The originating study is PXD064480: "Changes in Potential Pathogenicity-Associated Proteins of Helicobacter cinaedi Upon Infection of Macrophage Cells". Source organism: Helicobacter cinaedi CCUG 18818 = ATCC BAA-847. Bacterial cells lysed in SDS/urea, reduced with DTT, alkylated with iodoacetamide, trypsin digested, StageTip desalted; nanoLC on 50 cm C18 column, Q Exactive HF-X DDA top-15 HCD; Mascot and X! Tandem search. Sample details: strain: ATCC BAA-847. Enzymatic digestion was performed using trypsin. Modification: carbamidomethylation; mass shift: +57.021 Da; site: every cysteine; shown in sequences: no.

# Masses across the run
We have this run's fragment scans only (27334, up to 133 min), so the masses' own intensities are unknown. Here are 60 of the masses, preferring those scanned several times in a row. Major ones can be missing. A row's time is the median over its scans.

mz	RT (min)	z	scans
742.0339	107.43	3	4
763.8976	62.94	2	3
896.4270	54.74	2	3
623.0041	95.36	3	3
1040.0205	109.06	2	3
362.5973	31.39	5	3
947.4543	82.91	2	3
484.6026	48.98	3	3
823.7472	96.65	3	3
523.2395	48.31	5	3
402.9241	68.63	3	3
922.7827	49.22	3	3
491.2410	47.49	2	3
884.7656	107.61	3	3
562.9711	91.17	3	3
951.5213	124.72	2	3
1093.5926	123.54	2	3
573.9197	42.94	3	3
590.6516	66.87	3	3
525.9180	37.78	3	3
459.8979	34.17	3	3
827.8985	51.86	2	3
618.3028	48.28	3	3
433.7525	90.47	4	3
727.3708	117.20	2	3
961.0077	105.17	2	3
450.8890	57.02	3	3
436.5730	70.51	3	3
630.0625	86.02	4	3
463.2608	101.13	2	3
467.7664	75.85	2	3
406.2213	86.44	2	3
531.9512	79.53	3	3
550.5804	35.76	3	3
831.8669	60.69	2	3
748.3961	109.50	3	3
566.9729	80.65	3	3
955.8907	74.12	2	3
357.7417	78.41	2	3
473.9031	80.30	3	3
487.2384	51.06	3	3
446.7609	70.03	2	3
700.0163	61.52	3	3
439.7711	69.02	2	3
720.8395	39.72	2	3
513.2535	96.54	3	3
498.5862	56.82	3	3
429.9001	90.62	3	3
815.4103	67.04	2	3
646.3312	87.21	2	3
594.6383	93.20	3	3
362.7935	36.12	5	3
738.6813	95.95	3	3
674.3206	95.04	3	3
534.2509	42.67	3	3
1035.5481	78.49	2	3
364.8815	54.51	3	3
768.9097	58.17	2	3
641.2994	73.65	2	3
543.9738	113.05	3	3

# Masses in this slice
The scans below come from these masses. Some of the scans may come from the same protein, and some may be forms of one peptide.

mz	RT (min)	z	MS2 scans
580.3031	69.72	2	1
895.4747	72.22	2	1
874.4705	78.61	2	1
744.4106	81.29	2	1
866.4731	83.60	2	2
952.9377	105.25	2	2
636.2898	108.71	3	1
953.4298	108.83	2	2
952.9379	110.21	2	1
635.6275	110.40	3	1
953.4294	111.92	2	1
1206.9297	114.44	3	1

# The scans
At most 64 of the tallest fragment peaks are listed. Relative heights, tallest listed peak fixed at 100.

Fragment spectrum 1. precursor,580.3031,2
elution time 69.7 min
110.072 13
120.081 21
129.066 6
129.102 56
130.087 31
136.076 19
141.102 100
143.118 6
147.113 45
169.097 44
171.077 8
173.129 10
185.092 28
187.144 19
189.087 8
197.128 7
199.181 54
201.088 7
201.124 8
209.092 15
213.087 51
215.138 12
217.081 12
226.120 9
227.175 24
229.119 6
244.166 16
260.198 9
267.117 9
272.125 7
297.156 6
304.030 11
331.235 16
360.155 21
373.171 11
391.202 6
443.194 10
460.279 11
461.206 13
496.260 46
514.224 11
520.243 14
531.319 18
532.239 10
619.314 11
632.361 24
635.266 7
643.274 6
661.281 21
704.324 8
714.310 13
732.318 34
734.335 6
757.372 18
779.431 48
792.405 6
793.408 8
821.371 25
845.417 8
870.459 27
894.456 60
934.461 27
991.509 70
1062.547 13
Suggested sequence: PAPDFTAEAIK (99%)
Annotation: immonium F at 120.081 | y1-H2O at 129.102 | y1-NH3 at 130.087 | a2 at 141.102 | y1 at 147.113 | b2 at 169.097 | int. PD-CO at 185.092 | int. AE at 201.088 | int. PD at 213.087 | y2 at 260.198 | int. AEA at 272.125 | y3 at 331.235 | int. PDF at 360.155 | int. TAEA at 373.171 | y4 at 460.279 | int. PDFT at 461.206 | y9++ at 496.260 | y5 at 531.319 | int. PDFTA at 532.239 | y6 at 632.361 | int. PDFTAE at 661.281 | y7 at 779.431 | y8 at 894.456 | y9 at 991.509 | y10 at 1062.547

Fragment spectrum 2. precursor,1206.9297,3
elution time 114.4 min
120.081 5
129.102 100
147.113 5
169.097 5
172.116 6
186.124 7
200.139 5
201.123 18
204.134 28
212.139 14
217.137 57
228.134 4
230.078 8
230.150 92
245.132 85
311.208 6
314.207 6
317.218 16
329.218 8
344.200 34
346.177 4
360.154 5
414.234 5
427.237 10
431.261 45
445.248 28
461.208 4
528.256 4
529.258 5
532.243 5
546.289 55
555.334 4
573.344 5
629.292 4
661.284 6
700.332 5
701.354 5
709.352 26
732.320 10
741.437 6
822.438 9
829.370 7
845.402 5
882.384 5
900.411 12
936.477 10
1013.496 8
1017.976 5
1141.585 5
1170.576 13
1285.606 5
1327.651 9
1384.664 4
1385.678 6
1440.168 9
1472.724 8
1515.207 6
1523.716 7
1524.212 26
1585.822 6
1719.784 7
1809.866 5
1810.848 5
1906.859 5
Suggested sequence: MLVTKPAPDFTAEAIKADGTFEDSFNLYN(+0.98)NIGK (90%); alternatively MLVTKPAPDFTAEAIKADGTFEDSFNLYNN(+0.98)IGK (5%)
Positional isomers that this scan does not fully resolve.
Annotation (best match): immonium F at 120.081 | y1-H2O at 129.102 | y1 at 147.113 | int. PA at 169.097 | y2-H2O at 186.124 | int. KA at 200.139 | int. VT at 201.123 | y2 at 204.134 | int. TK-H2O at 212.139 | a2 at 217.137 | int. NL at 228.134 | int. N(+0.98)N at 230.078 | int. TK at 230.150 | b2 at 245.132 | int. VTK-H2O at 311.208 | int. LVT at 314.207 | y3 at 317.218 | int. VTK at 329.218 | b3 at 344.200 | int. PDF at 360.154 | y4-NH3 at 414.234 | b4-H2O at 427.237 | y4 at 431.261 | b4 at 445.248 | y5-NH3 at 529.258 | int. PDFTA at 532.243 | y5 at 546.289 | b5-H2O at 555.334 | b5 at 573.344 | int. PAPDFT at 629.292 | int. PDFTAE at 661.284 | b13++ at 701.354 | y6 at 709.352 | b7 at 741.437 | y7 at 822.438 | y8 at 936.477 | y10 at 1170.576 | y11 at 1285.606 | y28-NH3++ at 1515.207 | y28++ at 1523.716 | y28++ isotope at 1524.212 | b15 at 1585.822 | y15 at 1719.784

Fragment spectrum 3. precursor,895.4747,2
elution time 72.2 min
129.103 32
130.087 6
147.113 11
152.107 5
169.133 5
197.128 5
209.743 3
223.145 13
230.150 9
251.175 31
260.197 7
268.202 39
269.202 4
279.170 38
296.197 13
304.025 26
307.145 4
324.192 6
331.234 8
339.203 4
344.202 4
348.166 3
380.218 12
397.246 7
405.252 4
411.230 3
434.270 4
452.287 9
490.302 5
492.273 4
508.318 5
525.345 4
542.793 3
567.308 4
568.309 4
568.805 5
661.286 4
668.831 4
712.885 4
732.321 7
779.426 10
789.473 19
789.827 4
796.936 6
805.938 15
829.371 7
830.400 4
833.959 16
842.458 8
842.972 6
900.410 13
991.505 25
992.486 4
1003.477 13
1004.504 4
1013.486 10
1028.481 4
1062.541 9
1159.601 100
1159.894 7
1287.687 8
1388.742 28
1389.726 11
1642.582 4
Compared with scan 1, the neutral mass is about 630.34 Da heavier. The peaks in common include that scan's y1, y2, y3, y7, y9 and y10.
Suggested sequence: (+42.01)-M(+15.99)LVTKPAPDFTAEAIK (99%)
Annotation: y1-H2O at 129.103 | y1-NH3 at 130.087 | y1 at 147.113 | y2 at 260.197 | y3 at 331.234 | int. PDFTAE at 661.286 | y7 at 779.426 | y9 at 991.505 | y10 at 1062.541 | y11 at 1159.601 | y12 at 1287.687 | y13 at 1388.742

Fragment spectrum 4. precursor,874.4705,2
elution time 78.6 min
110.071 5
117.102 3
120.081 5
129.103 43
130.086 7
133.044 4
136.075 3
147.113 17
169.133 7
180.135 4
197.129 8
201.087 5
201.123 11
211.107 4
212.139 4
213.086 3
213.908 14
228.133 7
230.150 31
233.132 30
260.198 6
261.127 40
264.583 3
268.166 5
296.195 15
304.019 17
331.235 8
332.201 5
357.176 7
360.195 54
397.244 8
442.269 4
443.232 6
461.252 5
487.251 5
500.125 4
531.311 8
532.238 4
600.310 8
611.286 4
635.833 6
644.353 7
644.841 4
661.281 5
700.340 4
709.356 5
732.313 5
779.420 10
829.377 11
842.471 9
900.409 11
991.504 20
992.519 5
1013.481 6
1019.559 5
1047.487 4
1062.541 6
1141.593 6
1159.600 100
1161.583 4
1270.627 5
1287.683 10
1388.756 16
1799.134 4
Against scan 3, the neutral mass is about 42.01 Da lighter. Recurring here: that scan's y2, y3, y7, y9, y10, y11, y12 and y13.
Suggested sequence: M(+15.99)LVTKPAPDFTAEAIK (99%)
Annotation: immonium F at 120.081 | y1-H2O at 129.103 | y1-NH3 at 130.086 | y1 at 147.113 | b2-CH4SO at 197.129 | int. AE at 201.087 | int. VT at 201.123 | int. TK-H2O at 212.139 | int. PD at 213.086 | int. TK at 230.150 | a2 at 233.132 | y2 at 260.198 | b2 at 261.127 | b3-CH4SO at 296.195 | y3 at 331.235 | a3 at 332.201 | b3 at 360.195 | b4-CH4SO at 397.244 | y4-H2O at 442.269 | b4-H2O at 443.232 | b4 at 461.252 | y9-H2O++ at 487.251 | y5 at 531.311 | int. PDFTA at 532.238 | b11-H2O++ at 600.310 | b12-H2O++ at 635.833 | y12++ at 644.353 | b12++ at 644.841 | int. PDFTAE at 661.281 | b13-H2O++ at 700.340 | b13++ at 709.356 | y7 at 779.420 | parent-CH4SO++ at 842.471 | y9 at 991.504 | y10 at 1062.541 | y11-H2O at 1141.593 | y11 at 1159.600 | b12-H2O at 1270.627 | y12 at 1287.683 | y13 at 1388.756

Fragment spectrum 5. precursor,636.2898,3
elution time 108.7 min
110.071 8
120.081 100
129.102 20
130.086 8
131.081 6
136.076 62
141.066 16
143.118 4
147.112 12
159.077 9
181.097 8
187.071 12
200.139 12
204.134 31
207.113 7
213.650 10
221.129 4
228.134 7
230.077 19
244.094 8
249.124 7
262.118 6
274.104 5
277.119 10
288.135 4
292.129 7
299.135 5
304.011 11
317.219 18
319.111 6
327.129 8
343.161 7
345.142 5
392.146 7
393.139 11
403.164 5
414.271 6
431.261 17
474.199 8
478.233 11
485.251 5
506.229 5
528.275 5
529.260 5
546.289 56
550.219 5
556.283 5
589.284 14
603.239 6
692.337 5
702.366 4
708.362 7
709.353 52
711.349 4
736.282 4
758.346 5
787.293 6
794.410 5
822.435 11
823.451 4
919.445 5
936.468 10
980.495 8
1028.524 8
Suggested sequence: ADGTFEDSFNLYN(+0.98)NIGK at M+1 (85%); alternatively ADGTFEDSFNLYNN(+0.98)IGK at M+1 (5%)
Annotation (best match): immonium F at 120.081 | y1-H2O at 129.102 | y1-NH3 at 130.086 | immonium Y at 136.076 | y1 at 147.112 | a2 at 159.077 | b2 at 187.071 | int. NL-CO at 200.139 | y2 at 204.134 | int. TF-CO at 221.129 | int. NL at 228.134 | int. N(+0.98)N at 230.077 | b3 at 244.094 | int. TF at 249.124 | int. FN at 262.118 | int. DGT at 274.104 | int. FE at 277.119 | y3 at 317.219 | b4-H2O at 327.129 | int. N(+0.98)NI at 343.161 | b4 at 345.142 | int. FED at 392.146 | int. YN(+0.98)N at 393.139 | y4 at 431.261 | b5-H2O at 474.199 | y5-NH3 at 529.260 | y5 at 546.289 | b6-H2O at 603.239 | y6 at 709.353 | b7 at 736.282 | y7 at 822.435 | y8-NH3 at 919.445 | y8 at 936.468

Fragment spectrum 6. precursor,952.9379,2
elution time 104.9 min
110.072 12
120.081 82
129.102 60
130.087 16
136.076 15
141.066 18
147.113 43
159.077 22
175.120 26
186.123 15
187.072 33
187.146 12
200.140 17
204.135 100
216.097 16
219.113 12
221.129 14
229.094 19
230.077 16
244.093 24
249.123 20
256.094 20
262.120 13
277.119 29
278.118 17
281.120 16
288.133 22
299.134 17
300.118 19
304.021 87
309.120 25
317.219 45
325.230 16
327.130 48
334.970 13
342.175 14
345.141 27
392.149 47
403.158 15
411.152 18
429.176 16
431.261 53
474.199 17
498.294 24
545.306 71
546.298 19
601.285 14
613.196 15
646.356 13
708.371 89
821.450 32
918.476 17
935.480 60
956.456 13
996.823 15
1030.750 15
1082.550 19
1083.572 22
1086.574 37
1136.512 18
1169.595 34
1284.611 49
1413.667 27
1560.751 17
Against scan 2, this peptide measures about 1713.91 Da lighter. Recurring here: that scan's y1, y2, y3 and y4.
Suggested sequence: ADGTFEDSFNLYNNIGK (99%)
Annotation: immonium F at 120.081 | y1-H2O at 129.102 | y1-NH3 at 130.087 | immonium Y at 136.076 | y1 at 147.113 | a2 at 159.077 | y2-H2O at 186.123 | b2 at 187.072 | y2 at 204.135 | a3 at 216.097 | int. TF-CO at 221.129 | int. NN at 229.094 | b3 at 244.093 | int. TF at 249.123 | int. FN at 262.120 | int. FE at 277.119 | y3 at 317.219 | b4-H2O at 327.130 | int. NNI at 342.175 | b4 at 345.141 | y4 at 431.261 | b5-H2O at 474.199 | y5 at 545.306 | y6 at 708.371 | y7 at 821.450 | y8-NH3 at 918.476 | y9 at 1082.550 | y10 at 1169.595 | y11 at 1284.611 | y12 at 1413.667 | y13 at 1560.751

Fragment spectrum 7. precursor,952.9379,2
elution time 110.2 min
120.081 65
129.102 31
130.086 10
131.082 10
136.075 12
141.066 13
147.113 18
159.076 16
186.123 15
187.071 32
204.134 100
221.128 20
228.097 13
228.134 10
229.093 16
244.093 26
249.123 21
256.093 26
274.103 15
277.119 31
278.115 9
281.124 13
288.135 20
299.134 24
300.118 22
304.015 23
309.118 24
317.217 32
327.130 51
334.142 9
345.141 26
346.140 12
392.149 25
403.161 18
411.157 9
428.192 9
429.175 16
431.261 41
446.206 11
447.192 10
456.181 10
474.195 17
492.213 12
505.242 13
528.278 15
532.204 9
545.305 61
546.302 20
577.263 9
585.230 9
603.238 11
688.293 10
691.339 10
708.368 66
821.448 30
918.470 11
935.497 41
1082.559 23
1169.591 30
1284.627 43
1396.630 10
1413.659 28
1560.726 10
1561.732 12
The same precursor as scan 6, but 5 min later. Shared peaks include scan 6's y5, y6, y7, y9, y10, y11, y12 and y13.
Suggested sequence: ADGTFEDSFNLYNNIGK (99%)
Annotation: immonium F at 120.081 | y1-H2O at 129.102 | y1-NH3 at 130.086 | immonium Y at 136.075 | y1 at 147.113 | a2 at 159.076 | y2-H2O at 186.123 | b2 at 187.071 | y2 at 204.134 | int. TF-CO at 221.128 | int. NL at 228.134 | int. NN at 229.093 | b3 at 244.093 | int. TF at 249.123 | int. DGT-H2O at 256.093 | int. DGT at 274.103 | int. FE at 277.119 | int. YN at 278.115 | y3 at 317.217 | b4-H2O at 327.130 | b4 at 345.141 | y4 at 431.261 | b5-H2O at 474.195 | b5 at 492.213 | int. NLYN at 505.242 | y5-NH3 at 528.278 | y5 at 545.305 | b6-H2O at 603.238 | y6-NH3 at 691.339 | y6 at 708.368 | y7 at 821.448 | y8-NH3 at 918.470 | y8 at 935.497 | y9 at 1082.559 | y10 at 1169.591 | y11 at 1284.627 | y12-NH3 at 1396.630 | y12 at 1413.659 | y13 at 1560.726 | y13 isotope at 1561.732

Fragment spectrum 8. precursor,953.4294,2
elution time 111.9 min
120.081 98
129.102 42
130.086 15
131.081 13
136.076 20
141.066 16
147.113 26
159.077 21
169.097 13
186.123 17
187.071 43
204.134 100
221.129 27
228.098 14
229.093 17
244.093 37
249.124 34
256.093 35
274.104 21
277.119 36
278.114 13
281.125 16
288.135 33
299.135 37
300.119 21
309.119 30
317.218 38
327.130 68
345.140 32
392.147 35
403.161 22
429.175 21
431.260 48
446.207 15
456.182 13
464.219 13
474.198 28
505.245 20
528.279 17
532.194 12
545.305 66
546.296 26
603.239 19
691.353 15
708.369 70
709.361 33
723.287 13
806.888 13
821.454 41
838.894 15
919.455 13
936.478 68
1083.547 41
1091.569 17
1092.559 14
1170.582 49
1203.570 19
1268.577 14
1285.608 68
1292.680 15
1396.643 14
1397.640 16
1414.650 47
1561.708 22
Relative to scan 6, the neutral mass is about 0.98 Da heavier. Recurring here: that scan's b4, y1, y2, y3, y4, y5, y6 and y7. Moved by the same mass: that scan's y9 to 1083.547, y10 to 1170.582, y11 to 1285.608, y12 to 1414.650, y13 to 1561.708.
Suggested sequence: ADGTFEDSFN(+0.98)LYNNIGK (99%)
Annotation: immonium F at 120.081 | y1-H2O at 129.102 | y1-NH3 at 130.086 | immonium Y at 136.076 | y1 at 147.113 | a2 at 159.077 | y2-H2O at 186.123 | b2 at 187.071 | y2 at 204.134 | int. TF-CO at 221.129 | int. NN at 229.093 | b3 at 244.093 | int. TF at 249.124 | int. DGT-H2O at 256.093 | int. DGT at 274.104 | int. FE at 277.119 | int. YN at 278.114 | y3 at 317.218 | b4-H2O at 327.130 | b4 at 345.140 | int. FED at 392.147 | y4 at 431.260 | b5-H2O at 474.198 | y5-NH3 at 528.279 | y5 at 545.305 | b6-H2O at 603.239 | y6 at 708.369 | y7 at 821.454 | y8-NH3 at 919.455 | y8 at 936.478 | y9 at 1083.547 | y10 at 1170.582 | y11-NH3 at 1268.577 | y11 at 1285.608 | y12-H2O at 1396.643 | y12-H2O isotope at 1397.640 | y12 at 1414.650 | y13 at 1561.708

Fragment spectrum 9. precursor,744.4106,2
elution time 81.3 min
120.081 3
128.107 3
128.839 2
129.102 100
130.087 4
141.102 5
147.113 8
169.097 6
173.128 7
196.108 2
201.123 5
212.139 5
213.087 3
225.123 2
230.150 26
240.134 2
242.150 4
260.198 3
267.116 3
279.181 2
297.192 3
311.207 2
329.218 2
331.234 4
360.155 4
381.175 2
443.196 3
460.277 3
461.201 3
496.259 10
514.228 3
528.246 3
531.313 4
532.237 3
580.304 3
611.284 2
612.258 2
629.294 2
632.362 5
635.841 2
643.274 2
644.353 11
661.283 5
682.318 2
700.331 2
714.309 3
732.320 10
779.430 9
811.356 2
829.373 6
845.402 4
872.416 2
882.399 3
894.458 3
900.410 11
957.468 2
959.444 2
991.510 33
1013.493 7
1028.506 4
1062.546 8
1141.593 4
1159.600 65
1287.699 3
Compared with scan 1, this peptide measures about 328.22 Da heavier. The peaks in common include scan 1's y4, y5, y6, y7, y8, y9, y9++ and y10.
Suggested sequence: VTKPAPDFTAEAIK (99%)
Annotation: immonium F at 120.081 | y1-H2O at 129.102 | y1-NH3 at 130.087 | int. PA-CO at 141.102 | y1 at 147.113 | int. PA at 169.097 | a2 at 173.128 | b2 at 201.123 | int. TK-H2O at 212.139 | int. PD at 213.087 | int. TK at 230.150 | y2 at 260.198 | int. KPA at 297.192 | b3-H2O at 311.207 | b3 at 329.218 | y3 at 331.234 | int. PDF at 360.155 | int. PAPD at 381.175 | y4 at 460.277 | int. PDFT at 461.201 | y9++ at 496.259 | int. PAPDF at 528.246 | y5 at 531.313 | int. PDFTA at 532.237 | y11++ at 580.304 | int. PAPDFT at 629.294 | y6 at 632.362 | y12-NH3++ at 635.841 | y12++ at 644.353 | int. PDFTAE at 661.283 | y7 at 779.430 | y8 at 894.458 | y9 at 991.510 | y10 at 1062.546 | y11-H2O at 1141.593 | y11 at 1159.600 | y12 at 1287.699

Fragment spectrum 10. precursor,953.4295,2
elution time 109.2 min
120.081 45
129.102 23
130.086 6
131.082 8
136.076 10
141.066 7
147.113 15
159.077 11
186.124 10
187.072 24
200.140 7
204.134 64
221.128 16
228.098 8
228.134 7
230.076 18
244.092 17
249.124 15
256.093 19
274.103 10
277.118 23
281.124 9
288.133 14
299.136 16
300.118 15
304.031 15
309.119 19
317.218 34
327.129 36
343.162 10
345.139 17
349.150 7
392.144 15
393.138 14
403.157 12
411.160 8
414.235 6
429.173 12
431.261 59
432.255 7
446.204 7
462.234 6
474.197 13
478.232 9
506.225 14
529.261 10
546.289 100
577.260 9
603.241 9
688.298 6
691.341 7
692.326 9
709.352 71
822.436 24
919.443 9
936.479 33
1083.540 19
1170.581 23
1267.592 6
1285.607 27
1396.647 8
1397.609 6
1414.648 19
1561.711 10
Same precursor as scan 8, but 3 min earlier. A modification may sit on another residue here, which would move the fragments between the two sites. Recurring here: that scan's y3, y4, y8, y9, y10, y11, y12 and y13.
Suggested sequence: ADGTFEDSFNLYN(+0.98)NIGK (90%); alternatively ADGTFEDSFNLYNN(+0.98)IGK (5%)
Positional isomers that this scan does not fully resolve.
Annotation (best match): immonium F at 120.081 | y1-H2O at 129.102 | y1-NH3 at 130.086 | immonium Y at 136.076 | y1 at 147.113 | a2 at 159.077 | y2-H2O at 186.124 | b2 at 187.072 | int. NL-CO at 200.140 | y2 at 204.134 | int. TF-CO at 221.128 | int. NL at 228.134 | int. N(+0.98)N at 230.076 | b3 at 244.092 | int. TF at 249.124 | int. DGT-H2O at 256.093 | int. DGT at 274.103 | int. FE at 277.118 | y3 at 317.218 | b4-H2O at 327.129 | int. N(+0.98)NI at 343.162 | b4 at 345.139 | int. SFN at 349.150 | int. FED at 392.144 | int. YN(+0.98)N at 393.138 | y4-NH3 at 414.235 | y4 at 431.261 | int. SFNL at 462.234 | b5-H2O at 474.197 | int. NLYN(+0.98) at 506.225 | y5-NH3 at 529.261 | y5 at 546.289 | b6-H2O at 603.241 | y6-NH3 at 692.326 | y6 at 709.352 | y7 at 822.436 | y8 at 936.479 | y9 at 1083.540 | y10 at 1170.581 | y11-H2O at 1267.592 | y11 at 1285.607 | y12-H2O at 1396.647 | y12 at 1414.648 | y13 at 1561.711

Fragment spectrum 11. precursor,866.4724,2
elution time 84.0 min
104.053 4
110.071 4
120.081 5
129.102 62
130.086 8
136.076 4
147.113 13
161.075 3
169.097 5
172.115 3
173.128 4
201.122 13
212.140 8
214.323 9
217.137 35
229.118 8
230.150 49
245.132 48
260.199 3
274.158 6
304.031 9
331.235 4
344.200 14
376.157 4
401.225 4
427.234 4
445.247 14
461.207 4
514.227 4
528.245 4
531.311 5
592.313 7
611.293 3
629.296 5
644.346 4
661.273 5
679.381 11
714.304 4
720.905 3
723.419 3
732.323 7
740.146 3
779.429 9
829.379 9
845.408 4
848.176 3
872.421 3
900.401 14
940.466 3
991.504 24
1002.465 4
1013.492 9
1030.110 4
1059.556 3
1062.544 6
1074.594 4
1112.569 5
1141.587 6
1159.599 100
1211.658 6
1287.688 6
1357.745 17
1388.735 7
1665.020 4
Relative to scan 4, this peptide measures about 16.00 Da lighter. Shared peaks include scan 4's y5, y7, y9, y10, y11, y12, y12++ and y13. Moved by the same mass: scan 4's b2 to 245.132, b3 to 344.200, b4 to 445.247.
Suggested sequence: MLVTKPAPDFTAEAIK (99%)
Annotation: immonium M at 104.053 | immonium F at 120.081 | y1-H2O at 129.102 | y1-NH3 at 130.086 | y1 at 147.113 | int. PA at 169.097 | int. VT-CO at 173.128 | int. VT at 201.122 | int. TK-H2O at 212.140 | a2 at 217.137 | int. TK at 230.150 | b2 at 245.132 | y2 at 260.199 | y3 at 331.235 | b3 at 344.200 | b4-H2O at 427.234 | b4 at 445.247 | int. PAPDF at 528.245 | y5 at 531.311 | b11-H2O++ at 592.313 | int. PAPDFT at 629.296 | y12++ at 644.346 | b7-H2O at 723.419 | y7 at 779.429 | y9 at 991.504 | y10 at 1062.544 | y11-H2O at 1141.587 | y11 at 1159.599 | y12 at 1287.688 | y13 at 1388.735

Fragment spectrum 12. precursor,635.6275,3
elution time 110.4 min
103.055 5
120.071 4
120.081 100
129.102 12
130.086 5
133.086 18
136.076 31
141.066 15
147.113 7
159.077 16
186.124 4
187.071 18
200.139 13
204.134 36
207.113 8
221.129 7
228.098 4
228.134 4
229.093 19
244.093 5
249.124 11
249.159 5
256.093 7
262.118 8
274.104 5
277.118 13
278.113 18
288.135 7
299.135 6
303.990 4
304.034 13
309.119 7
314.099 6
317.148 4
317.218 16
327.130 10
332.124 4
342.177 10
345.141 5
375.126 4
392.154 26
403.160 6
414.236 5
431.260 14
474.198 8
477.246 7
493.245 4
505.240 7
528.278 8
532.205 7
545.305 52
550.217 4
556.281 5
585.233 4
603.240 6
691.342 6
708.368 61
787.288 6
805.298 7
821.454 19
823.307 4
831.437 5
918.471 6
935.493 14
Same neutral mass as scan 6, at another charge, but 6 min later. Recurring here: that scan's b4, y1, y2, y3, y4, y5, y6 and y7.
Suggested sequence: ADGTFEDSFNLYNNIGK (99%)
Annotation: immonium F at 120.081 | y1-H2O at 129.102 | y1-NH3 at 130.086 | immonium Y at 136.076 | y1 at 147.113 | a2 at 159.077 | y2-H2O at 186.124 | b2 at 187.071 | int. NL-CO at 200.139 | y2 at 204.134 | int. TF-CO at 221.129 | int. NL at 228.134 | int. NN at 229.093 | b3 at 244.093 | int. TF at 249.124 | int. DGT-H2O at 256.093 | int. FN at 262.118 | int. DGT at 274.104 | int. FE at 277.118 | int. YN at 278.113 | y3 at 317.218 | b4-H2O at 327.130 | int. NNI at 342.177 | b4 at 345.141 | int. YNN at 392.154 | y4-NH3 at 414.236 | y4 at 431.260 | b5-H2O at 474.198 | int. NLYN at 505.240 | y5-NH3 at 528.278 | y5 at 545.305 | b6-H2O at 603.240 | y6-NH3 at 691.342 | y6 at 708.368 | b8-H2O at 805.298 | y7 at 821.454 | b8 at 823.307 | y8-NH3 at 918.471 | y8 at 935.493

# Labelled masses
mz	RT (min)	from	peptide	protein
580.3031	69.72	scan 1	PAPDFTAEAIK	ahpC
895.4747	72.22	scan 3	(+42.01)-M(+15.99)LVTKPAPDFTAEAIK	ahpC
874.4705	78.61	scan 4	M(+15.99)LVTKPAPDFTAEAIK	ahpC
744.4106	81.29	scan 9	VTKPAPDFTAEAIK	ahpC
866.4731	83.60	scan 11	MLVTKPAPDFTAEAIK	ahpC
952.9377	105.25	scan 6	ADGTFEDSFNLYNNIGK	ahpC
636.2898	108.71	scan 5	ADGTFEDSFNLYN(+0.98)NIGK at M+1	ahpC
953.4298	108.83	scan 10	ADGTFEDSFNLYN(+0.98)NIGK (site uncertain)	ahpC
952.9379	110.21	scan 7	ADGTFEDSFNLYNNIGK	ahpC
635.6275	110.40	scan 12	ADGTFEDSFNLYNNIGK	ahpC
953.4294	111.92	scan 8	ADGTFEDSFN(+0.98)LYNNIGK	ahpC
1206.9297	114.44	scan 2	MLVTKPAPDFTAEAIKADGTFEDSFNLYN(+0.98)NIGK (site uncertain)	ahpC

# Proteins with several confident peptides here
- Scans 1, 2, 3, 4, 5, 6, 7, 8, 9, 10, 11 and 12: 5 peptides of 26 kDa antigen (ahpC, A0AAI8QGK0). These scans cover residues 1-33 of its 198 residues.